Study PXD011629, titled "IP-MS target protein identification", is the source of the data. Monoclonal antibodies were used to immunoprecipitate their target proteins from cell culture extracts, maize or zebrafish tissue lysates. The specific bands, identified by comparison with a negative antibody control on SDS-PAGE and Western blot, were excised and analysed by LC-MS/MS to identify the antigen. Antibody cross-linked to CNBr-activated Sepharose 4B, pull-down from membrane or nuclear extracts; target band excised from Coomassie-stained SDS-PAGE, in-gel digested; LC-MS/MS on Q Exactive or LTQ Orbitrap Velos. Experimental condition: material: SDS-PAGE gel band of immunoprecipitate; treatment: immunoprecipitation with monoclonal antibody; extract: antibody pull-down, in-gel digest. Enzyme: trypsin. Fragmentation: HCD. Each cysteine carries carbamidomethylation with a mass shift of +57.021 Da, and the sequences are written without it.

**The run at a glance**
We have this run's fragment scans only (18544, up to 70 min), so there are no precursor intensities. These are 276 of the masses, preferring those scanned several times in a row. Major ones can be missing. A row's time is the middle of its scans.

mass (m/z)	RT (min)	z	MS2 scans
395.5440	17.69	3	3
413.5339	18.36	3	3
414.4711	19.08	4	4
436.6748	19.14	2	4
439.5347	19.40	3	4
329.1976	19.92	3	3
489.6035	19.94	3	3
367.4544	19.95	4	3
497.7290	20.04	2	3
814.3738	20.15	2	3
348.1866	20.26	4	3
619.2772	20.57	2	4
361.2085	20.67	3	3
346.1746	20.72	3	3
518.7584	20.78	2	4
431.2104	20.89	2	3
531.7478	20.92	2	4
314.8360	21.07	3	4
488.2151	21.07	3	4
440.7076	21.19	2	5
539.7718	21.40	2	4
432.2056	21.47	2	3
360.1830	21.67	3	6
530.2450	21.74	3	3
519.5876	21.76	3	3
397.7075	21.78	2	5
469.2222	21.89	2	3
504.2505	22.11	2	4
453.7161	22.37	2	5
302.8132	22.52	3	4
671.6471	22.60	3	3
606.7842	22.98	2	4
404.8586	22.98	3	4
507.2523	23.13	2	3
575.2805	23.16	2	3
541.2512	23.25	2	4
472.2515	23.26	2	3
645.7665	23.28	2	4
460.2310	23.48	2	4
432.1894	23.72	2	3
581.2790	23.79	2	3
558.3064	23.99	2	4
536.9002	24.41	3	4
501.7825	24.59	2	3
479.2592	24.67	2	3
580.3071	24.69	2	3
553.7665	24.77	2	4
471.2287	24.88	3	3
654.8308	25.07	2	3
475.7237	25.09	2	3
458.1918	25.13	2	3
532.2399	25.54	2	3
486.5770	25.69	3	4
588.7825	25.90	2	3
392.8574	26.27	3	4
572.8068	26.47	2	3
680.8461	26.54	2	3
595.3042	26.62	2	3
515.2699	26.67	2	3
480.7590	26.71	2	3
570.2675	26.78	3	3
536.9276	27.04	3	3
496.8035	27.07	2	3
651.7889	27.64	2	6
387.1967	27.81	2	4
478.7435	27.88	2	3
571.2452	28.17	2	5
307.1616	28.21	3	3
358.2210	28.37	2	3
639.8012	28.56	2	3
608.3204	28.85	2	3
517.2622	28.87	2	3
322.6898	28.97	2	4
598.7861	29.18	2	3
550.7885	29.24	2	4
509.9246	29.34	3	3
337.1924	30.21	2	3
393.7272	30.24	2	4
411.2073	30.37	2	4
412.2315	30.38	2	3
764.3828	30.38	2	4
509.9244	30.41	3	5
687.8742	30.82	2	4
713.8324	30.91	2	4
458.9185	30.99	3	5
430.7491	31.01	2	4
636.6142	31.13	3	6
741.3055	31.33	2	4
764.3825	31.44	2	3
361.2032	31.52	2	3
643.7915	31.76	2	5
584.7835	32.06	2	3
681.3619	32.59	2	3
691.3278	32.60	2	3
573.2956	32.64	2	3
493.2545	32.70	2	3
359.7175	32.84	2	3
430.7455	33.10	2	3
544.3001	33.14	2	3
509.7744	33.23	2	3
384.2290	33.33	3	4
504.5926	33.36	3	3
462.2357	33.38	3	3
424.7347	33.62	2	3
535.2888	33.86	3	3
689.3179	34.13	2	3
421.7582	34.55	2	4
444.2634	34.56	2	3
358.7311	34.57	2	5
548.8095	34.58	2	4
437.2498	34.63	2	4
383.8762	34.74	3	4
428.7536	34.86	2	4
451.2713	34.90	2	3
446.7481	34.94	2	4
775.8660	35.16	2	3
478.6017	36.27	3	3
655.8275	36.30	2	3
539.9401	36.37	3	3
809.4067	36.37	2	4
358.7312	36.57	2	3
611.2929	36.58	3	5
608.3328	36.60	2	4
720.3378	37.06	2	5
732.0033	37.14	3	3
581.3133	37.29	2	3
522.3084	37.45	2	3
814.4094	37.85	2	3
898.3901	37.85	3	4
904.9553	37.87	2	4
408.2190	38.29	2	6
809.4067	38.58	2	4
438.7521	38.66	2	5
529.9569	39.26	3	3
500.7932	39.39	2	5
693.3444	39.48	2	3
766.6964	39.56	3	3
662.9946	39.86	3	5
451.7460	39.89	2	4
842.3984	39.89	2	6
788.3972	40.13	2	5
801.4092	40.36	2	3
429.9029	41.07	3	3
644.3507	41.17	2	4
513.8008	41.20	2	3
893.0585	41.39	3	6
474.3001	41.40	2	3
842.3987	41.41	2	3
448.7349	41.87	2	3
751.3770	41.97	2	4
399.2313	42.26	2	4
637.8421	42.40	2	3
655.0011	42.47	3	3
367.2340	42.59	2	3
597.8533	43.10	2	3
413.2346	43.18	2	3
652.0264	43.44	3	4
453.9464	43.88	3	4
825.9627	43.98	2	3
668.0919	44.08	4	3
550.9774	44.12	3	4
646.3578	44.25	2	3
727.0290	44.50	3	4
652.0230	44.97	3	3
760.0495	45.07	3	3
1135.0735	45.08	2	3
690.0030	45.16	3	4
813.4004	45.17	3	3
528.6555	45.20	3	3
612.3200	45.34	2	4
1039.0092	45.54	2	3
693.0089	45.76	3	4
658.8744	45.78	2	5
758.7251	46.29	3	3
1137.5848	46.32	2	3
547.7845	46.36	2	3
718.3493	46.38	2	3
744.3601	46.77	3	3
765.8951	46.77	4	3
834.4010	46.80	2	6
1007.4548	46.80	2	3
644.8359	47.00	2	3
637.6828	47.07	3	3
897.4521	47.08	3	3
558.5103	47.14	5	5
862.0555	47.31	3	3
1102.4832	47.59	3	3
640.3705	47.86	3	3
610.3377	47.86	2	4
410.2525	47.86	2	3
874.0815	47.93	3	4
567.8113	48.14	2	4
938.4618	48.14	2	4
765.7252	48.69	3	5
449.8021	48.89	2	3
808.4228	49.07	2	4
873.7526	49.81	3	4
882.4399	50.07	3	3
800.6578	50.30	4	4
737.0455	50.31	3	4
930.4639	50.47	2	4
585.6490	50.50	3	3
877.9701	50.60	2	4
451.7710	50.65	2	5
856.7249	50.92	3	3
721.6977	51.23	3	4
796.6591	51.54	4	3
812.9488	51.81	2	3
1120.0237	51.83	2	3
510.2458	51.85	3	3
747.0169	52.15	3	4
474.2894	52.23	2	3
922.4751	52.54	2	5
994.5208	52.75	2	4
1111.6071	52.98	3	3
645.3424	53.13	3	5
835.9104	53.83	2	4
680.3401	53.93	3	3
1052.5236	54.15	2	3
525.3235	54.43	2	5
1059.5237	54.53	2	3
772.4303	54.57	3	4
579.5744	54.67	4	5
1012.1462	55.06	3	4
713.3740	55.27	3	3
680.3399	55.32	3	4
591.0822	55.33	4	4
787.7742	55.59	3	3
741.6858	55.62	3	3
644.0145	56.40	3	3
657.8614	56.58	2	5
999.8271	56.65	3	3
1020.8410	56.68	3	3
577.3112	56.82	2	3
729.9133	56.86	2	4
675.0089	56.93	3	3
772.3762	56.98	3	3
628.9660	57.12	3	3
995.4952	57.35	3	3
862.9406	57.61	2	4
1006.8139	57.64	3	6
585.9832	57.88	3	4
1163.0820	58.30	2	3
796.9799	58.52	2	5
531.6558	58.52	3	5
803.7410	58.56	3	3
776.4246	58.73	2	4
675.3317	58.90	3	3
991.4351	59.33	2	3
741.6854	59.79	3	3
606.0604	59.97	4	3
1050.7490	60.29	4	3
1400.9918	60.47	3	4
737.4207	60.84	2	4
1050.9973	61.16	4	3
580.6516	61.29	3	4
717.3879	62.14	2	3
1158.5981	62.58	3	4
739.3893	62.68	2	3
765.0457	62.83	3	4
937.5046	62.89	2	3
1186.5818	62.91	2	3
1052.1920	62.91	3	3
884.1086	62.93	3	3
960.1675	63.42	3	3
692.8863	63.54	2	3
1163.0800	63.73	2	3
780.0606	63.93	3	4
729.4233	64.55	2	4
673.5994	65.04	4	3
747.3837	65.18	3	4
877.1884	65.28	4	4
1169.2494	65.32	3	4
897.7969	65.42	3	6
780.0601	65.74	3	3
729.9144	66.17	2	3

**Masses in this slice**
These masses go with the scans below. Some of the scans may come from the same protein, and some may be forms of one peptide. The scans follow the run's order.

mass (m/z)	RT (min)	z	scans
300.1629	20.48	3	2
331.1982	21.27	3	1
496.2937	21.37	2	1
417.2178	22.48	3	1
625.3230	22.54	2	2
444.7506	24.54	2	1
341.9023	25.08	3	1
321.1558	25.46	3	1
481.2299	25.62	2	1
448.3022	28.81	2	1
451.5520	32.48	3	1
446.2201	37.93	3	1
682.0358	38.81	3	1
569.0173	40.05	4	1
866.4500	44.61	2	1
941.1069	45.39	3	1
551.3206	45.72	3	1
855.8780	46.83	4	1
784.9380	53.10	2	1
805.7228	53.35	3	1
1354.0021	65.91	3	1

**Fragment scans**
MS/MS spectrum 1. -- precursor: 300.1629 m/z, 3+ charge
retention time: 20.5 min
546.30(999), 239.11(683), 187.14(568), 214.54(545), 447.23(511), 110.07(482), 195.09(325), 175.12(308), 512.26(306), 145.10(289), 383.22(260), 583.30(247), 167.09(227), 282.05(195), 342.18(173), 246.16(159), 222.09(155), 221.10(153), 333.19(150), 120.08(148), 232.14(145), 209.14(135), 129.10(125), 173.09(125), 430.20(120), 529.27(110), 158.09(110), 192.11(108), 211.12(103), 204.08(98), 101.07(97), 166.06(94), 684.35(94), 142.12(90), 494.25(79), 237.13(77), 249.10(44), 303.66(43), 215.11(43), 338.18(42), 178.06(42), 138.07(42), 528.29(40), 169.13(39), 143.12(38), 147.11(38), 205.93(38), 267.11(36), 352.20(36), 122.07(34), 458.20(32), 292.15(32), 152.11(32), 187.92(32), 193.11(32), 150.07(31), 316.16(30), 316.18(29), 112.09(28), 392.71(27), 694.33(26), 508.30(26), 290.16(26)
ID: TLTAEHAR
P(correct): 99%
Source protein: DENN domain-containing protein 11 (DENND11, A4D1U4, Homo sapiens)
Matched peaks: [(110.07, "Imm-H"), (112.09, "Imm-R-17"), (158.09, "y1-17"), (175.12, "y1"), (187.14, "a2"), (192.11, "y3^2+"), (246.16, "y2"), (292.15, "y5^2+"), (383.22, "y3"), (494.25, "y4-18"), (512.26, "y4"), (583.30, "y5"), (684.35, "y6")]

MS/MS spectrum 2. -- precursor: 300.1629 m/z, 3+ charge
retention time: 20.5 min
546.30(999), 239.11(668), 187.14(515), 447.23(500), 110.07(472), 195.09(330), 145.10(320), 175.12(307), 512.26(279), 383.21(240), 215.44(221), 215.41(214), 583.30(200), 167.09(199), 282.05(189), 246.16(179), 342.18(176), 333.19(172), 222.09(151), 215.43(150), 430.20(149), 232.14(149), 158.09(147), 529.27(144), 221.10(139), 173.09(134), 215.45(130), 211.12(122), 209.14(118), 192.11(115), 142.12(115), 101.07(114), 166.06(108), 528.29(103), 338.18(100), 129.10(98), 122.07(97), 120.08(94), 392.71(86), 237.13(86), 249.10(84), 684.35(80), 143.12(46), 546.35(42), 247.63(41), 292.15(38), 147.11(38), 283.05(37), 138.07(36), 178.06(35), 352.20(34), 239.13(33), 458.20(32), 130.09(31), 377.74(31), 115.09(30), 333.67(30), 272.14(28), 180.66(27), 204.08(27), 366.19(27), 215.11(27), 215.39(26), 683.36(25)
Same precursor as scan 1 and at about the same time. The peaks in common include that scan's y1, y2, y3, y3^2+, y4, y5, y5^2+ and y6.
ID: TLTAEHAR
P(correct): 99%
Source protein: DENN domain-containing protein 11 (DENND11, A4D1U4, Homo sapiens)
Matched peaks: [(110.07, "Imm-H"), (158.09, "y1-17"), (175.12, "y1"), (187.14, "a2"), (192.11, "y3^2+"), (246.16, "y2"), (247.63, "y4-18^2+"), (292.15, "y5^2+"), (333.67, "y6-18^2+"), (366.19, "y3-17"), (383.21, "y3"), (512.26, "y4"), (583.30, "y5"), (684.35, "y6")]

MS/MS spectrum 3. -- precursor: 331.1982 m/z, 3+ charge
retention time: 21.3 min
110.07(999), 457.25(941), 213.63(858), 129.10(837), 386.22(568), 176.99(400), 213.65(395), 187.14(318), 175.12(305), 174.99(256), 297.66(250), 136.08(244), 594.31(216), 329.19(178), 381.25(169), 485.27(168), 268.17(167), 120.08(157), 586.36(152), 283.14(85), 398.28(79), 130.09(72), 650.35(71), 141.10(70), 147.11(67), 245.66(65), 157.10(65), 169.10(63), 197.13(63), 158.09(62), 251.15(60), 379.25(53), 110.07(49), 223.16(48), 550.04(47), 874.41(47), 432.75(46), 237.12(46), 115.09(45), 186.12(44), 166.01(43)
ID: KGVLHAGPGR
P(correct): 99%
Source protein: DENN domain-containing protein 11 (DENND11, A4D1U4, Homo sapiens)
Matched peaks: [(110.07, "Imm-H"), (129.10, "internal GV-28"), (157.10, "internal GV"), (158.09, "y1-17"), (169.10, "b2-17"), (175.12, "y1"), (186.12, "b2"), (223.16, "internal LH-28"), (251.15, "internal LH"), (283.14, "internal AGPG"), (297.66, "y6^2+"), (329.19, "y3"), (381.25, "b4-17"), (386.22, "y4"), (398.28, "b4"), (457.25, "y5"), (594.31, "y6")]

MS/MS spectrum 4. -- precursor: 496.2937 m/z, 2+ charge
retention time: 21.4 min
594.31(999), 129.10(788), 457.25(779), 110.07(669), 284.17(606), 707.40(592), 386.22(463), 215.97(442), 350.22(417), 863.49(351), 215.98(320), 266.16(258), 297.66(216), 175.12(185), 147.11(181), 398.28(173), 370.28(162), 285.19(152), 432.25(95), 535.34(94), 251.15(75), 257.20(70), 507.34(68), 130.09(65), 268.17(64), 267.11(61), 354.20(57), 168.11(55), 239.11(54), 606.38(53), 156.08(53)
The same neutral mass as scan 3, at another charge and at about the same time. The peaks in common include scan 3's b4, y1, y4, y5, y6 and y6^2+.
ID: KGVLHAGPGR
P(correct): 99%
Source protein: DENN domain-containing protein 11 (DENND11, A4D1U4, Homo sapiens)
Matched peaks: [(110.07, "Imm-H"), (168.11, "b2-18"), (175.12, "y1"), (251.15, "internal LH"), (257.20, "a3"), (285.19, "b3"), (297.66, "y6^2+"), (350.22, "internal VLH"), (354.20, "y7^2+"), (370.28, "a4"), (386.22, "y4"), (398.28, "b4"), (432.25, "y9^2+"), (457.25, "y5"), (507.34, "a5"), (535.34, "b5"), (594.31, "y6"), (606.38, "b6"), (707.40, "y7"), (863.49, "y9")]

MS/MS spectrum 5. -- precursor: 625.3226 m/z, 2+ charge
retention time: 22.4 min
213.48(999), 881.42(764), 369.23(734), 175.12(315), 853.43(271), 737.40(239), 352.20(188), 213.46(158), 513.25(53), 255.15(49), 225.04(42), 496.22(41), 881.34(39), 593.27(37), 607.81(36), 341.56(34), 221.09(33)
ID: GGGGGARPAAEPPR
P(correct): 60%
Source protein: DENN domain-containing protein 11 (DENND11, A4D1U4, Homo sapiens), if the peptide is right
Matched peaks: [(175.12, "y1"), (255.15, "y2-17"), (352.20, "y3-17"), (369.23, "y3"), (496.22, "b7-17"), (513.25, "b7"), (737.40, "y7"), (853.43, "a11"), (881.42, "b11")]

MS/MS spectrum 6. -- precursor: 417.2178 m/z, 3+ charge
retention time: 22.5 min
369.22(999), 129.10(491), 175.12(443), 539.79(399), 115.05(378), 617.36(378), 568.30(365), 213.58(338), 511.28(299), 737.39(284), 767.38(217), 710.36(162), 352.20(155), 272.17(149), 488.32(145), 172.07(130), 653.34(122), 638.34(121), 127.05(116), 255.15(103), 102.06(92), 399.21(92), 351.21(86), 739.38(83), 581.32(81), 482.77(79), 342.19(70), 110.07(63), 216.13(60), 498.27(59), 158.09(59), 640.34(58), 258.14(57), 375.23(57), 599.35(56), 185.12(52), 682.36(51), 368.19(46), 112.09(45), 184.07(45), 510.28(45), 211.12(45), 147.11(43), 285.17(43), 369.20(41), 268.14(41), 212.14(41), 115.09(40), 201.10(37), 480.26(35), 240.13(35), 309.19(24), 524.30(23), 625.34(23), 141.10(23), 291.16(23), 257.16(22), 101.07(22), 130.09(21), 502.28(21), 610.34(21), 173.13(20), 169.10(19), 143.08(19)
ID: GGGGGARPAAEPPR
P(correct): 99%
Source protein: DENN domain-containing protein 11 (DENND11, A4D1U4, Homo sapiens)
Matched peaks: [(102.06, "Imm-E"), (112.09, "Imm-R-17"), (115.05, "b2"), (115.09, "internal AA-28"), (141.10, "internal PA-28"), (143.08, "internal AA"), (158.09, "y1-17"), (169.10, "internal PA"), (172.07, "b3"), (175.12, "y1"), (185.12, "y3^2+"), (240.13, "internal PAA"), (255.15, "y2-17"), (272.17, "y2"), (285.17, "internal GAR"), (342.19, "internal GGAR"), (351.21, "y3-18"), (352.20, "y3-17"), (369.20, "y7^2+"), (369.22, "y3"), (480.26, "y4-18"), (482.77, "y9^2+"), (498.27, "y4"), (502.28, "y10-18^2+"), (511.28, "y10^2+"), (539.79, "y11^2+"), (568.30, "y12^2+"), (640.34, "y6"), (737.39, "y7")]

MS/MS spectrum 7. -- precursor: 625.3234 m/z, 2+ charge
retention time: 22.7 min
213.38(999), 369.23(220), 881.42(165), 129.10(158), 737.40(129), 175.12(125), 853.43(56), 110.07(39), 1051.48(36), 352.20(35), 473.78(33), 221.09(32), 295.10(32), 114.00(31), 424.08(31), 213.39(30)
Same neutral mass as scan 6, in a different charge state and at about the same time. The peaks in common include scan 6's y1, y3 and y7.
ID: GGGGGARPAAEPPR
P(correct): 60%
Source protein: DENN domain-containing protein 11 (DENND11, A4D1U4, Homo sapiens), if the peptide is right
Matched peaks: [(175.12, "y1"), (352.20, "y3-17"), (369.23, "y3"), (737.40, "y7"), (853.43, "a11"), (881.42, "b11")]

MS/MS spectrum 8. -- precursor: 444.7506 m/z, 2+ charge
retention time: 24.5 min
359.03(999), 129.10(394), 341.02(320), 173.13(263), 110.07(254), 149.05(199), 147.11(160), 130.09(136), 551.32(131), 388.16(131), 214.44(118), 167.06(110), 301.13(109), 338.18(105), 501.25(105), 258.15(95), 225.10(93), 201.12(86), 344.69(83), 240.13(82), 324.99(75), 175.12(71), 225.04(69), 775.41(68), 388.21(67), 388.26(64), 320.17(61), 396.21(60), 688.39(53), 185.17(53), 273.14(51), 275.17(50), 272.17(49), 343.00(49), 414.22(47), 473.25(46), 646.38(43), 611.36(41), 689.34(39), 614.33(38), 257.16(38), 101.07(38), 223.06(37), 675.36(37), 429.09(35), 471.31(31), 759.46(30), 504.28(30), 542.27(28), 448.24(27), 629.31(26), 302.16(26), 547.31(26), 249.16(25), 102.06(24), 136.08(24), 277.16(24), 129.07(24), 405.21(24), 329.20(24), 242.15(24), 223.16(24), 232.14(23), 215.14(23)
ID: LSHYLQK
P(correct): 99%
Source protein: CTP synthase 1 (CTPS1, P17812, Homo sapiens)
Matched peaks: [(101.07, "Imm-Q"), (110.07, "Imm-H"), (129.10, "y1-18"), (130.09, "y1-17"), (136.08, "Imm-Y"), (147.11, "y1"), (173.13, "a2"), (201.12, "b2"), (257.16, "y2-18"), (258.15, "y2-17"), (275.17, "y2"), (320.17, "b3-18"), (338.18, "b3"), (344.69, "y5^2+"), (388.16, "internal SHY"), (388.21, "y6^2+"), (388.26, "y3"), (405.21, "internal YLQ"), (414.22, "internal HYL"), (473.25, "a4"), (501.25, "b4"), (542.27, "internal HYLQ"), (551.32, "y4"), (614.33, "b5"), (688.39, "y5"), (775.41, "y6")]

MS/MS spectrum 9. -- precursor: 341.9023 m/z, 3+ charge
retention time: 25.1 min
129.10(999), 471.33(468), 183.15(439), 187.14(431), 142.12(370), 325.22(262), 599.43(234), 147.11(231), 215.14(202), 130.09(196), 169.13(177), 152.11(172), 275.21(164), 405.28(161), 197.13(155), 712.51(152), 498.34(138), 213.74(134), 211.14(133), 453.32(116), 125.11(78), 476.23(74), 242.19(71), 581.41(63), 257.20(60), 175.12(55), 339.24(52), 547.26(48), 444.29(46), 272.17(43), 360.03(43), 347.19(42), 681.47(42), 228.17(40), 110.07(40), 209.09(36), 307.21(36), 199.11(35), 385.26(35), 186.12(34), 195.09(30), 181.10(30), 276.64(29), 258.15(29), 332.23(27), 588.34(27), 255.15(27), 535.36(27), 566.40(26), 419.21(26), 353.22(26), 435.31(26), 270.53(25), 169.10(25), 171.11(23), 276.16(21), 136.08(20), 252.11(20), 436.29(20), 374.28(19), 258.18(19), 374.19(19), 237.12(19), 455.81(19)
ID: LTPLKPVKK
P(correct): 99%
Source protein: Store-operated calcium entry regulator STIMATE (STIMATE, Q86TL2, Homo sapiens)
Matched peaks: [(129.10, "y1-18"), (130.09, "y1-17"), (147.11, "y1"), (187.14, "a2"), (197.13, "b2-18"), (215.14, "b2"), (257.20, "y2-18"), (258.18, "y2-17"), (270.53, "y7^3+"), (275.21, "y2"), (325.22, "internal KPV"), (339.24, "internal PLK"), (374.28, "y3"), (405.28, "y7^2+"), (436.29, "internal PLKP"), (453.32, "y4-18"), (455.81, "y8^2+"), (471.33, "y4"), (535.36, "b5-18"), (599.43, "y5"), (712.51, "y6")]

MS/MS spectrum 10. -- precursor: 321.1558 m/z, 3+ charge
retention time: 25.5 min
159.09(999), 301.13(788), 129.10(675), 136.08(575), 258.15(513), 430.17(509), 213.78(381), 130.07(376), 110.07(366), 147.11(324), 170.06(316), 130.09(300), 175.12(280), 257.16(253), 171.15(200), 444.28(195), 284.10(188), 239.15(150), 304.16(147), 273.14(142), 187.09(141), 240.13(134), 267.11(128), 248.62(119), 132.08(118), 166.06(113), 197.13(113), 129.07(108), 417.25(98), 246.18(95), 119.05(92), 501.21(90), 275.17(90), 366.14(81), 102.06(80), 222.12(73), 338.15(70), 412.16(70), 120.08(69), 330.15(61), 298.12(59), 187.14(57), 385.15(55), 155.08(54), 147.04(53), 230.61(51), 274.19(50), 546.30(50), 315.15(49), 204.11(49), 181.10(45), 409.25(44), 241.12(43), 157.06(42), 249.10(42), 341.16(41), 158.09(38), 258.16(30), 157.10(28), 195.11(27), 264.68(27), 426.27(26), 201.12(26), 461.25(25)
ID: YHEAWQK
P(correct): 95%
Source protein: CTP synthase 1 (CTPS1, P17812, Homo sapiens)
Matched peaks: [(102.06, "Imm-E"), (110.07, "Imm-H"), (129.10, "y1-18"), (130.09, "y1-17"), (136.08, "Imm-Y"), (147.11, "y1"), (159.09, "Imm-W"), (249.10, "internal HE-18"), (257.16, "y2-18"), (258.15, "y2-17"), (267.11, "internal HE"), (273.14, "a2"), (275.17, "y2"), (301.13, "b2"), (315.15, "internal WQ"), (338.15, "internal HEA"), (412.16, "b3-18"), (430.17, "b3"), (461.25, "y3"), (501.21, "b4")]

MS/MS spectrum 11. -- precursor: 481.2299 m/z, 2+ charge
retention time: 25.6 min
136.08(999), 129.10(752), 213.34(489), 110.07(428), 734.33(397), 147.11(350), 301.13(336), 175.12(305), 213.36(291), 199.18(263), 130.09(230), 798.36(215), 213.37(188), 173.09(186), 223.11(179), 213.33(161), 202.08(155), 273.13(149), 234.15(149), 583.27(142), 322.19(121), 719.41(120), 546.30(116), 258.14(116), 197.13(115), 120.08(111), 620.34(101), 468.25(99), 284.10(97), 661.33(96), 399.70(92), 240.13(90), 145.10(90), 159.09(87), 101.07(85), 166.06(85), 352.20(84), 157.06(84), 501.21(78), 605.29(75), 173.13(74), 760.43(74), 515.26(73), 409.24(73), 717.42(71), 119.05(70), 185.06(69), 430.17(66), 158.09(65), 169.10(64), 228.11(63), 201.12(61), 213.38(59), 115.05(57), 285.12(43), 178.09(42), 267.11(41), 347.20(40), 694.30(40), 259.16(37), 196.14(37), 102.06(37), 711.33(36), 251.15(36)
Same neutral mass as scan 10, at another charge and at about the same time. Shared peaks include that scan's b2, b3, b4 and y1.
ID: YHEAWQK
P(correct): 95%
Source protein: CTP synthase 1 (CTPS1, P17812, Homo sapiens)
Matched peaks: [(101.07, "Imm-Q"), (102.06, "Imm-E"), (110.07, "Imm-H"), (129.10, "y1-18"), (130.09, "y1-17"), (136.08, "Imm-Y"), (147.11, "y1"), (159.09, "Imm-W"), (258.14, "y2-17"), (273.13, "a2"), (301.13, "b2"), (399.70, "y6^2+"), (430.17, "b3"), (501.21, "b4"), (515.26, "y4-17"), (661.33, "y5")]

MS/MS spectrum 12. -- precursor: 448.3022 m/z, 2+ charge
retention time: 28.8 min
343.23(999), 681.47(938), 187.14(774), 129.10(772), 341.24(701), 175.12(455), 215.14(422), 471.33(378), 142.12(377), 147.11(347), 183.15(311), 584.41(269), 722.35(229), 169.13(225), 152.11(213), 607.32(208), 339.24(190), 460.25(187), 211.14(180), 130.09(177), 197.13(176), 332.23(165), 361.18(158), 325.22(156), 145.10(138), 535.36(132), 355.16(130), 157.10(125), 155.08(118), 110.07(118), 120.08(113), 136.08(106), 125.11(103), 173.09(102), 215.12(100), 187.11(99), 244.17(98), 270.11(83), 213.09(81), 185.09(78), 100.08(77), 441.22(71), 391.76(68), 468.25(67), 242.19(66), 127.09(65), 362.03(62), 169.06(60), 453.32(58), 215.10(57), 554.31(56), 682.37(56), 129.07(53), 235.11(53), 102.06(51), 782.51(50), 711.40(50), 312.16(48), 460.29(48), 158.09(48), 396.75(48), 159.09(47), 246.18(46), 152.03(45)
Against scan 9, this peptide measures about 128.10 Da lighter. Recurring here: that scan's b2 and y1. Shifted by that mass, divided by the ion's charge: that scan's y3 to 246.18 (y2 here), y4 to 343.23 (y3 here), y5 to 471.33 (y4 here), y6 to 584.41 (y5 here), y7^2+ to 341.24 (y6^2+ here).
ID: LTPLKPVK
P(correct): 99%
Source protein: Store-operated calcium entry regulator STIMATE (STIMATE, Q86TL2, Homo sapiens)
Matched peaks: [(129.10, "y1-18"), (130.09, "y1-17"), (147.11, "y1"), (183.15, "internal PL-28"), (187.14, "a2"), (197.13, "b2-18"), (211.14, "internal PL"), (215.14, "b2"), (242.19, "internal LK"), (246.18, "y2"), (325.22, "y3-18"), (339.24, "internal PLK"), (341.24, "y6^2+"), (343.23, "y3"), (391.76, "y7^2+"), (453.32, "y4-18"), (471.33, "y4"), (535.36, "b5-18"), (584.41, "y5"), (681.47, "y6"), (782.51, "y7")]
Looks chimeric with: ATDFVADR (2+), giving b2 173.09, y1 175.12, y3 361.18, y4 460.25, y5 607.32, y6 722.35

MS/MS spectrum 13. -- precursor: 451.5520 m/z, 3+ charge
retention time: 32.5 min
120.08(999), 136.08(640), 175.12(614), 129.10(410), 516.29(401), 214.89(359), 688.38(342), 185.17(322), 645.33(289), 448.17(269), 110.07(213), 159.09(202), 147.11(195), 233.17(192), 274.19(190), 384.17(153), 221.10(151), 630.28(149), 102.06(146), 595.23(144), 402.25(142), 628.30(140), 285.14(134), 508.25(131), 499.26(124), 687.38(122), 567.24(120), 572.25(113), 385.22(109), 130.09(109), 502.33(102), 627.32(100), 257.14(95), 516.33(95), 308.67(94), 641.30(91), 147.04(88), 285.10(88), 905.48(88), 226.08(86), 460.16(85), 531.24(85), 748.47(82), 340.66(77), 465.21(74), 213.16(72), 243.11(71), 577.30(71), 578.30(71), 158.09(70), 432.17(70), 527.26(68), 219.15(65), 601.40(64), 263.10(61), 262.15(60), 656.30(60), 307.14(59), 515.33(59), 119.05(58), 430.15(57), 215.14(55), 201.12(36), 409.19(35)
ID: YM[Oxidation]HFLENQVR
P(correct): 99%
Source protein: DENN domain-containing protein 11 (DENND11, A4D1U4, Homo sapiens)
Matched peaks: [(102.06, "Imm-E"), (110.07, "Imm-H"), (120.08, "Imm-F"), (136.08, "Imm-Y"), (158.09, "y1-17"), (175.12, "y1"), (243.11, "internal NQ"), (257.14, "internal HF-28"), (274.19, "y2"), (285.10, "internal M[Oxidation]H"), (285.14, "internal HF"), (384.17, "b3-64"), (385.22, "y3-17"), (402.25, "y3"), (430.15, "b3-18"), (432.17, "internal M[Oxidation]HF"), (448.17, "b3"), (499.26, "y4-17"), (516.29, "y4"), (527.26, "internal HFLE"), (531.24, "b4-64"), (567.24, "a4"), (595.23, "b4"), (627.32, "y5-18"), (628.30, "y5-17"), (645.33, "y5"), (905.48, "y7")]

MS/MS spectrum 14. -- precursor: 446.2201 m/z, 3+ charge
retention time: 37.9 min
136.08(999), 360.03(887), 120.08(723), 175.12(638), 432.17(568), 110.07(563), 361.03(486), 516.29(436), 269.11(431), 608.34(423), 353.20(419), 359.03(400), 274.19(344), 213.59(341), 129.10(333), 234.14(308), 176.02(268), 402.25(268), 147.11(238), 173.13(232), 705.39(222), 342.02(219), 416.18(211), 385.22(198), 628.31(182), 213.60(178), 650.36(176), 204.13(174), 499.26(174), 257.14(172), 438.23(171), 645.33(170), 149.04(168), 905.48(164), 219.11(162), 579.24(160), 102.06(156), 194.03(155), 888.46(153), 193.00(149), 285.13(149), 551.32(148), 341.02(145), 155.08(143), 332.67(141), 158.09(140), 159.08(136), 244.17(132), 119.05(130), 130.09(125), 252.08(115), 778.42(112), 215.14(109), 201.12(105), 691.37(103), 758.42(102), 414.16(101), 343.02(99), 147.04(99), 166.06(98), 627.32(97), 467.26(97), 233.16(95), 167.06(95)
Compared with scan 13, this peptide measures about 16.00 Da lighter. Recurring here: that scan's y1, y2, y3, y4, y5 and y7. Moved by the same mass: scan 13's b3 to 432.17, b4 to 579.24.
ID: YMHFLENQVR
P(correct): 99%
Source protein: DENN domain-containing protein 11 (DENND11, A4D1U4, Homo sapiens)
Matched peaks: [(102.06, "Imm-E"), (110.07, "Imm-H"), (120.08, "Imm-F"), (136.08, "Imm-Y"), (158.09, "y1-17"), (175.12, "y1"), (274.19, "y2"), (385.22, "y3-17"), (402.25, "y3"), (414.16, "b3-18"), (416.18, "internal MHF"), (432.17, "b3"), (499.26, "y4-17"), (516.29, "y4"), (579.24, "b4"), (627.32, "y5-18"), (628.31, "y5-17"), (645.33, "y5"), (758.42, "y6"), (888.46, "y7-17"), (905.48, "y7")]

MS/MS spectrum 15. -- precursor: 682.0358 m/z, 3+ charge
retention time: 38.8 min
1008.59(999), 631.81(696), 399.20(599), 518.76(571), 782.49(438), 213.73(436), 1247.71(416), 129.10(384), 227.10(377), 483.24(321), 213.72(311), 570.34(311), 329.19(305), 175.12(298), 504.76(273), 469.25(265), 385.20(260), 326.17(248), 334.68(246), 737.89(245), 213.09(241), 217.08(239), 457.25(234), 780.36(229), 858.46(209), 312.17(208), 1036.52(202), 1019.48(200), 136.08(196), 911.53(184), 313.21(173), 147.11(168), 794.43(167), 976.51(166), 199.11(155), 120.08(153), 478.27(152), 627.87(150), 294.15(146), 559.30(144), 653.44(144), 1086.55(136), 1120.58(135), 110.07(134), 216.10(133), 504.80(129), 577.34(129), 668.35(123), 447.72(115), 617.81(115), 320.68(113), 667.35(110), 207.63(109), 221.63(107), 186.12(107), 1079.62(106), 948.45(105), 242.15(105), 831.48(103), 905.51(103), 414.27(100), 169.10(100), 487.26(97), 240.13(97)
ID: RREPEEPAAPEVLLQPGR
P(correct): 99%
Source protein: DENN domain-containing protein 11 (DENND11, A4D1U4, Homo sapiens)
Matched peaks: [(169.10, "internal PA"), (175.12, "y1"), (199.11, "internal EP-28"), (221.63, "b3^2+"), (227.10, "internal EP"), (240.13, "internal PAA"), (242.15, "internal LQ"), (312.17, "y3-17"), (313.21, "b2"), (326.17, "internal PEV"), (329.19, "y3"), (334.68, "b5^2+"), (399.20, "b6^2+"), (447.72, "b7^2+"), (457.25, "y4"), (483.24, "b8^2+"), (504.80, "y9^2+"), (518.76, "b9^2+"), (570.34, "y5"), (631.81, "b11^2+"), (668.35, "b5"), (737.89, "b13^2+"), (780.36, "b6-17"), (782.49, "y7"), (794.43, "b14^2+"), (858.46, "b15^2+"), (911.53, "y8"), (948.45, "b8-17"), (1008.59, "y9"), (1019.48, "b9-17"), (1036.52, "b9"), (1079.62, "y10"), (1247.71, "y12")]

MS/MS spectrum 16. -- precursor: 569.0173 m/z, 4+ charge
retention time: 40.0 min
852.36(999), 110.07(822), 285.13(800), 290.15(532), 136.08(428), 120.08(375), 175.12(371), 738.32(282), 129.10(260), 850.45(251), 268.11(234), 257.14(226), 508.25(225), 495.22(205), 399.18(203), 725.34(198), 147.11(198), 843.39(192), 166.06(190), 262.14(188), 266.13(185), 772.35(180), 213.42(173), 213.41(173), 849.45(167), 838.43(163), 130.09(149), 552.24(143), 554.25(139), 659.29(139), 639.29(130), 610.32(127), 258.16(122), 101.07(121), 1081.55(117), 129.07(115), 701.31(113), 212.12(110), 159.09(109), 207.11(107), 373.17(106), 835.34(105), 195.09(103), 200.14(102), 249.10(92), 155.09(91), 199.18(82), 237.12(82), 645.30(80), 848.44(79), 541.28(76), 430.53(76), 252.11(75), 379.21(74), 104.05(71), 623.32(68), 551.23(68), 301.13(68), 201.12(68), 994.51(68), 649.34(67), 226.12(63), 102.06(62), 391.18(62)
ID: HQLEMPGHYSHLAAFYEDK
P(correct): 99%
Source protein: DENN domain-containing protein 11 (DENND11, A4D1U4, Homo sapiens)
Matched peaks: [(101.07, "Imm-Q"), (102.06, "Imm-E"), (104.05, "Imm-M"), (110.07, "Imm-H"), (120.08, "Imm-F"), (129.10, "y1-18"), (130.09, "y1-17"), (136.08, "Imm-Y"), (147.11, "y1"), (249.10, "b2-17"), (262.14, "y2"), (266.13, "b2"), (373.17, "y3-18"), (379.21, "b3"), (391.18, "y3"), (508.25, "b4"), (554.25, "y4"), (639.29, "b5"), (659.29, "b11^2+"), (701.31, "y5"), (772.35, "y6"), (843.39, "y7")]

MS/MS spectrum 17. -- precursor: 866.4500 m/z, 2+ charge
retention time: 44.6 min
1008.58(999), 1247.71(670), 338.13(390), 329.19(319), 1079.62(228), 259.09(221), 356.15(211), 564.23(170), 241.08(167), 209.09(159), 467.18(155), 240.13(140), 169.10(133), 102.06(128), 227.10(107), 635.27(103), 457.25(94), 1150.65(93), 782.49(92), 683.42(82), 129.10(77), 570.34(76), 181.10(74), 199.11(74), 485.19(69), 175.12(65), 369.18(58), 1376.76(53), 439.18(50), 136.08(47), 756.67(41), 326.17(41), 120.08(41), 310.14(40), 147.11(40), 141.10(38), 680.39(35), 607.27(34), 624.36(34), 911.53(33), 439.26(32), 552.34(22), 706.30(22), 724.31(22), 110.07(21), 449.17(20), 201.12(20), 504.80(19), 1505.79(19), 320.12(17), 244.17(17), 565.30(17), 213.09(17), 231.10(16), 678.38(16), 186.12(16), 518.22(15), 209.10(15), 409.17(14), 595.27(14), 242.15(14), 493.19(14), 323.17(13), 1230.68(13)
Compared with scan 15, the neutral mass is about 312.20 Da lighter. The peaks in common include that scan's y4, y5, y7, y8, y9, y9^2+, y10 and y12. Moved by the same mass: scan 15's b5 to 356.15 (b3 here), b9 to 724.31 (b7 here).
ID: EPEEPAAPEVLLQPGR
P(correct): 99%
Source protein: DENN domain-containing protein 11 (DENND11, A4D1U4, Homo sapiens)
Matched peaks: [(102.06, "a1"), (141.10, "internal PA-28"), (169.10, "internal PA"), (175.12, "y1"), (199.11, "a2"), (209.09, "b2-18"), (227.10, "b2"), (231.10, "internal EE-28"), (240.13, "internal PAA"), (241.08, "internal EE-18"), (242.15, "internal LQ"), (259.09, "internal EE"), (326.17, "internal PEV"), (329.19, "y3"), (338.13, "b3-18"), (356.15, "b3"), (369.18, "internal EPAA"), (439.26, "internal PEVL"), (457.25, "y4"), (467.18, "b4-18"), (485.19, "b4"), (504.80, "y9^2+"), (552.34, "internal PEVLL"), (564.23, "b5-18"), (565.30, "internal PAAPEV"), (570.34, "y5"), (595.27, "internal PEEPAA"), (624.36, "y12^2+"), (635.27, "b6-18"), (680.39, "internal PEVLLQ"), (683.42, "y6"), (706.30, "b7-18"), (724.31, "b7"), (782.49, "y7"), (911.53, "y8"), (1008.58, "y9"), (1079.62, "y10"), (1150.65, "y11"), (1230.68, "y12-17"), (1247.71, "y12"), (1376.76, "y13"), (1505.79, "y14")]

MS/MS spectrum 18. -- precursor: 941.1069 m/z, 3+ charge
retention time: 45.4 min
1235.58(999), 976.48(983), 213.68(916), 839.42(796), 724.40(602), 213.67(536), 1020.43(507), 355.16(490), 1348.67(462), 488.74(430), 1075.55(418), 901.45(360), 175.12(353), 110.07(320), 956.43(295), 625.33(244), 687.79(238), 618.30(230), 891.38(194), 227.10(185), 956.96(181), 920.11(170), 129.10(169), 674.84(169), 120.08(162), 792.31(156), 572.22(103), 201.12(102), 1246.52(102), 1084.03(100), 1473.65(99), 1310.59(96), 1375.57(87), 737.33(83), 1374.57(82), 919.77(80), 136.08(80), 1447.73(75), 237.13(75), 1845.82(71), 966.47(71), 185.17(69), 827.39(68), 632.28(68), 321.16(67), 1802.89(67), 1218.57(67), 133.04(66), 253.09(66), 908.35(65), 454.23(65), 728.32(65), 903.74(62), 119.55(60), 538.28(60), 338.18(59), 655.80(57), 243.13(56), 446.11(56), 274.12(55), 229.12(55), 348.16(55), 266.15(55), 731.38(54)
ID: ISM[Oxidation]FCHVEPEQVICVHDVSSIYR
P(correct): 99%
Source protein: CTP synthase 1 (CTPS1, P17812, Homo sapiens)
Matched peaks: [(110.07, "Imm-H"), (120.08, "Imm-F"), (133.04, "Imm-C(cam)"), (136.08, "Imm-Y"), (175.12, "y1"), (201.12, "b2"), (227.10, "internal EP"), (229.12, "internal VE"), (237.13, "internal HV"), (253.09, "internal HD"), (274.12, "internal IC"), (321.16, "y2-17"), (338.18, "y2"), (348.16, "b3"), (355.16, "internal PEQ"), (454.23, "internal PEQV"), (488.74, "y8^2+"), (538.28, "y9^2+"), (618.30, "y10^2+"), (625.33, "y5"), (674.84, "y11^2+"), (687.79, "b11^2+"), (724.40, "y6"), (728.32, "b12-18^2+"), (737.33, "b12^2+"), (792.31, "b6"), (827.39, "b7-64"), (839.42, "y7"), (891.38, "b7"), (901.45, "y15^2+"), (919.77, "p-64^3+"), (920.11, "p-64^3+ M+1"), (956.43, "b8-64"), (956.96, "y16-18^2+"), (976.48, "y8"), (1020.43, "b8"), (1075.55, "y9"), (1084.03, "y18^2+"), (1235.58, "y10"), (1246.52, "b10"), (1310.59, "b11-64"), (1348.67, "y11"), (1374.57, "b11"), (1375.57, "b11 M+1"), (1447.73, "y12"), (1473.65, "b12"), (1845.82, "b15")]

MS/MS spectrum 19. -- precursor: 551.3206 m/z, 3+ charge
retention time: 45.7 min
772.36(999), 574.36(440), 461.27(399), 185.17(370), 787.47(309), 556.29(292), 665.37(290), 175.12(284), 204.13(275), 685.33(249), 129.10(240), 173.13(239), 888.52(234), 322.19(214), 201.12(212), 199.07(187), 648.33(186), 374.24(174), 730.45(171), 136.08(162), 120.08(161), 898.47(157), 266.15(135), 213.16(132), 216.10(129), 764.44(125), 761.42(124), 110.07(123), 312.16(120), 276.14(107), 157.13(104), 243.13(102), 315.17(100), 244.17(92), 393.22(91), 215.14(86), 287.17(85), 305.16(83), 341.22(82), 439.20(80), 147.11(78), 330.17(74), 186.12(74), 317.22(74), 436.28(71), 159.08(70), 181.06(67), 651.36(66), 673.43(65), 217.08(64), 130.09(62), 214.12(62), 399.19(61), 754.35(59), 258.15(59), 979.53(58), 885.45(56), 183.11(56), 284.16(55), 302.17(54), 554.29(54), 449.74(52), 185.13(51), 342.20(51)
ID: M[Oxidation]KYILVTGGVISGIGK
P(correct): 99%
Source protein: CTP synthase 1 (CTPS1, P17812, Homo sapiens) (or a close relative)
Matched peaks: [(129.10, "y1-18"), (130.09, "y1-17"), (136.08, "Imm-Y"), (147.11, "y1"), (186.12, "y2-18"), (204.13, "y2"), (214.12, "internal GGV"), (216.10, "internal TGG"), (258.15, "internal VTG"), (276.14, "b2"), (315.17, "internal VTGG"), (317.22, "y3"), (374.24, "y4"), (439.20, "b3"), (461.27, "y5"), (574.36, "y6"), (665.37, "b5"), (673.43, "y7"), (730.45, "y8"), (764.44, "b6"), (787.47, "y9"), (888.52, "y10"), (979.53, "b9")]

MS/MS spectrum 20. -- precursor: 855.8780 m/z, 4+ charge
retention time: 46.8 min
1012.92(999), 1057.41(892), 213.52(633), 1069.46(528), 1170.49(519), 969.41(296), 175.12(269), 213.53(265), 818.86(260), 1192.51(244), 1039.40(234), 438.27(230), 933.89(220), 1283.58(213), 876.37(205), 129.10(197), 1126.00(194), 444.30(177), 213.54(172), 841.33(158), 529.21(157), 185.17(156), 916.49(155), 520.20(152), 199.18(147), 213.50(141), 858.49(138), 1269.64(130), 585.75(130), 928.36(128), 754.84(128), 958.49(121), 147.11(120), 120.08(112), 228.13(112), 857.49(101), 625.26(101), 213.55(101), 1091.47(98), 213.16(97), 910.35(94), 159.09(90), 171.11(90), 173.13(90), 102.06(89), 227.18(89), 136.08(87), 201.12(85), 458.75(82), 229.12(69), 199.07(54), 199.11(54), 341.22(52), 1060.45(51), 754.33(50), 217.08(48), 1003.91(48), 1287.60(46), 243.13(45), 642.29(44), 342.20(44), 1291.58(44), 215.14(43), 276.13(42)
ID: AASHEESESEILISADDEMEESDVEEDLRR
P(correct): 99%
Source protein: Store-operated calcium entry regulator STIMATE (STIMATE, Q86TL2, Homo sapiens)
Matched peaks: [(102.06, "Imm-E"), (173.13, "internal IS-28"), (175.12, "y1"), (199.07, "internal ES-18"), (199.18, "internal IL-28"), (201.12, "internal IS"), (215.14, "internal EI-28"), (217.08, "internal ES"), (227.18, "internal IL"), (229.12, "internal VE"), (243.13, "internal EI"), (444.30, "y3"), (458.75, "y7^2+"), (520.20, "b10-18^2+"), (529.21, "b10^2+"), (585.75, "b11^2+"), (625.26, "b6"), (642.29, "b12^2+"), (754.33, "y12^2+"), (818.86, "y13^2+"), (841.33, "b8"), (876.37, "y14^2+"), (910.35, "b9-18"), (916.49, "y7"), (928.36, "b9"), (933.89, "y15^2+"), (969.41, "y16^2+"), (1003.91, "y17-18^2+"), (1012.92, "y17^2+"), (1039.40, "b10-18"), (1057.41, "b10"), (1060.45, "y18-18^2+"), (1069.46, "y18^2+"), (1126.00, "y19^2+"), (1170.49, "b11"), (1283.58, "b12")]

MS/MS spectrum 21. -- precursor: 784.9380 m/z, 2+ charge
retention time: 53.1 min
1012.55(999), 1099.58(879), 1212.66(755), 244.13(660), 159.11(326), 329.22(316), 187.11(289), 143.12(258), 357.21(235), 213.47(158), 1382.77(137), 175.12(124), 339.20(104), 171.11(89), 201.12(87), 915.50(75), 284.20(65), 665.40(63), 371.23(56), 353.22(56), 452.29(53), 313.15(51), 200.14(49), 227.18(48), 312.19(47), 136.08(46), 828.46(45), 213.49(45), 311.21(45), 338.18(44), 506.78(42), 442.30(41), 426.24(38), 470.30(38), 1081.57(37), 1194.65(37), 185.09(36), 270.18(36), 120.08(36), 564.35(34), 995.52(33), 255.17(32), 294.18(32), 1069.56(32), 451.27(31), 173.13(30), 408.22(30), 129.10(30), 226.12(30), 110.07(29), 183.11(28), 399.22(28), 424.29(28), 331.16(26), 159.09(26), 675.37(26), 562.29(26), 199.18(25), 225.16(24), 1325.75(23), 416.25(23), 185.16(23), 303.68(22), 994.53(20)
ID: SVGILSPSYTLLYR
P(correct): 99%
Source protein: DENN domain-containing protein 11 (DENND11, A4D1U4, Homo sapiens)
Matched peaks: [(136.08, "Imm-Y"), (143.12, "internal GI-28"), (159.11, "a2"), (171.11, "internal GI"), (173.13, "internal LS-28"), (175.12, "y1"), (183.11, "internal LS-18"), (185.09, "internal SP"), (187.11, "b2"), (199.18, "internal IL-28"), (201.12, "internal LS"), (226.12, "b3-18"), (227.18, "internal IL"), (244.13, "b3"), (270.18, "internal VGI"), (284.20, "internal GIL"), (329.22, "a4"), (338.18, "y2"), (339.20, "b4-18"), (357.21, "b4"), (371.23, "internal GILS"), (442.30, "a5"), (451.27, "y3"), (452.29, "b5-18"), (470.30, "b5"), (506.78, "y8^2+"), (562.29, "internal PSYTL"), (564.35, "y4"), (665.40, "y5"), (675.37, "internal PSYTLL"), (828.46, "y6"), (915.50, "y7"), (994.53, "y8-18"), (995.52, "y8-17"), (1012.55, "y8"), (1081.57, "y9-18"), (1099.58, "y9"), (1194.65, "y10-18"), (1212.66, "y10"), (1325.75, "y11"), (1382.77, "y12")]

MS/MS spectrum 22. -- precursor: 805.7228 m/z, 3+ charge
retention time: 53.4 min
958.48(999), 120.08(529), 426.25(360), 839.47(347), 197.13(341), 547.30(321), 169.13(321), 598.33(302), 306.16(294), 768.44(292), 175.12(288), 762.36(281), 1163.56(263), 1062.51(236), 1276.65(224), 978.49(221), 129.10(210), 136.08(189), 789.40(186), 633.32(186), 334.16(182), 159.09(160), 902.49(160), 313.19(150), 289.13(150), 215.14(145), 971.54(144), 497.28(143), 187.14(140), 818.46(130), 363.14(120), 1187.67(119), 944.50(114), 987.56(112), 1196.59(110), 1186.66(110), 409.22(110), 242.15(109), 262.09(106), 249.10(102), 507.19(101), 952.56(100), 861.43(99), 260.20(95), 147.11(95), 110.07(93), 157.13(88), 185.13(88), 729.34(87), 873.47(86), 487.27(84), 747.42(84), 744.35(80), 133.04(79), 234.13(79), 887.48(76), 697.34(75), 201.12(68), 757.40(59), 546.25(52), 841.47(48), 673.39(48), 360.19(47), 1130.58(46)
ID: KGPFFGLACFANM[Oxidation]PVESELER
P(correct): 90%
Source protein: DENN domain-containing protein 11 (DENND11, A4D1U4, Homo sapiens)
Matched peaks: [(120.08, "Imm-F"), (133.04, "Imm-C(cam)"), (175.12, "y1"), (242.15, "internal GLA"), (633.32, "y5"), (729.34, "b13^2+"), (744.35, "y6-18"), (747.42, "b7"), (762.36, "y6"), (818.46, "b8"), (861.43, "y7"), (958.48, "y8"), (978.49, "b9"), (1196.59, "b11")]

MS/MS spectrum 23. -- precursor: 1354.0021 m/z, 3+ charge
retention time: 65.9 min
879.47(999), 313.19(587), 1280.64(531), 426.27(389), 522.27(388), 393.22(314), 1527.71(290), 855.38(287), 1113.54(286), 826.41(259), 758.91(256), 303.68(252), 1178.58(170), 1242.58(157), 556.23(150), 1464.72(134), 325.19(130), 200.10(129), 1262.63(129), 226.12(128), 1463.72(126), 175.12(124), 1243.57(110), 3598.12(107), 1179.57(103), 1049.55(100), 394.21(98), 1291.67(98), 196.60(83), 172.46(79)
ID: QALIPVDEDGLEPQVCVIELGGTVGDIESM[Oxidation]PFIEAFR
P(correct): 90%
Source protein: CTP synthase 1 (CTPS1, P17812, Homo sapiens)
Matched peaks: [(175.12, "y1"), (200.10, "b2"), (226.12, "internal PQ"), (313.19, "b3"), (325.19, "internal PQV"), (393.22, "y3"), (426.27, "b4"), (522.27, "y4"), (556.23, "internal PVDED"), (879.47, "y7"), (1049.55, "y9-64"), (1113.54, "y9"), (1178.58, "y10-64"), (1242.58, "y10"), (1262.63, "b12-18"), (1280.64, "b12"), (1291.67, "y11-64"), (1463.72, "y13-64"), (1464.72, "y13-64 M+1"), (1527.71, "y13")]

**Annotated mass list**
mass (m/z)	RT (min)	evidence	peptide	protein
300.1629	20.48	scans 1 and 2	TLTAEHAR	DENND11
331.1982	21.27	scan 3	KGVLHAGPGR	DENND11
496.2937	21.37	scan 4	KGVLHAGPGR	DENND11
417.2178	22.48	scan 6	GGGGGARPAAEPPR	DENND11
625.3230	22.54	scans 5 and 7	GGGGGARPAAEPPR (uncertain)	DENND11, if the peptide is right
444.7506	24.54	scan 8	LSHYLQK	CTPS1
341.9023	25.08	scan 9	LTPLKPVKK	STIMATE
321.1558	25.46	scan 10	YHEAWQK	CTPS1
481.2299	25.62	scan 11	YHEAWQK	CTPS1
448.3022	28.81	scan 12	LTPLKPVK	STIMATE
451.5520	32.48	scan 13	YM[Oxidation]HFLENQVR	DENND11
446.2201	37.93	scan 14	YMHFLENQVR	DENND11
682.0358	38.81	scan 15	RREPEEPAAPEVLLQPGR	DENND11
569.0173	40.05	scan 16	HQLEMPGHYSHLAAFYEDK	DENND11
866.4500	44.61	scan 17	EPEEPAAPEVLLQPGR	DENND11
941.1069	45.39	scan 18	ISM[Oxidation]FCHVEPEQVICVHDVSSIYR	CTPS1
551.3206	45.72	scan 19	M[Oxidation]KYILVTGGVISGIGK	CTPS1 (or a close relative)
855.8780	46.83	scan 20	AASHEESESEILISADDEMEESDVEEDLRR	STIMATE
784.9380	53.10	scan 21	SVGILSPSYTLLYR	DENND11
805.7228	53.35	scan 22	KGPFFGLACFANM[Oxidation]PVESELER	DENND11
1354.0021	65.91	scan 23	QALIPVDEDGLEPQVCVIELGGTVGDIESM[Oxidation]PFIEAFR	CTPS1

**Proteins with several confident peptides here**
- Scans 1, 2, 3, 4, 6, 13, 14, 15, 16, 17, 21 and 22: 9 peptides of DENN domain-containing protein 11 (DENND11, A4D1U4, Homo sapiens). These scans cover residues 35-66, 127-147, 153-205 and 414-421 of its 455 residues. Scans 5 and 7 may belong here too.
- Scans 8, 10, 11, 18, 19 and 23: 5 peptides of CTP synthase 1 (CTPS1, P17812, Homo sapiens). These scans cover residues 1-16, 128-164, 230-252, 354-360 and 551-557 of its 591 residues. 1 of the peptides could also come from a close relative.
- Scans 9, 12 and 20: 3 peptides of Store-operated calcium entry regulator STIMATE (STIMATE, Q86TL2, Homo sapiens). These scans cover residues 247-285 of its 294 residues.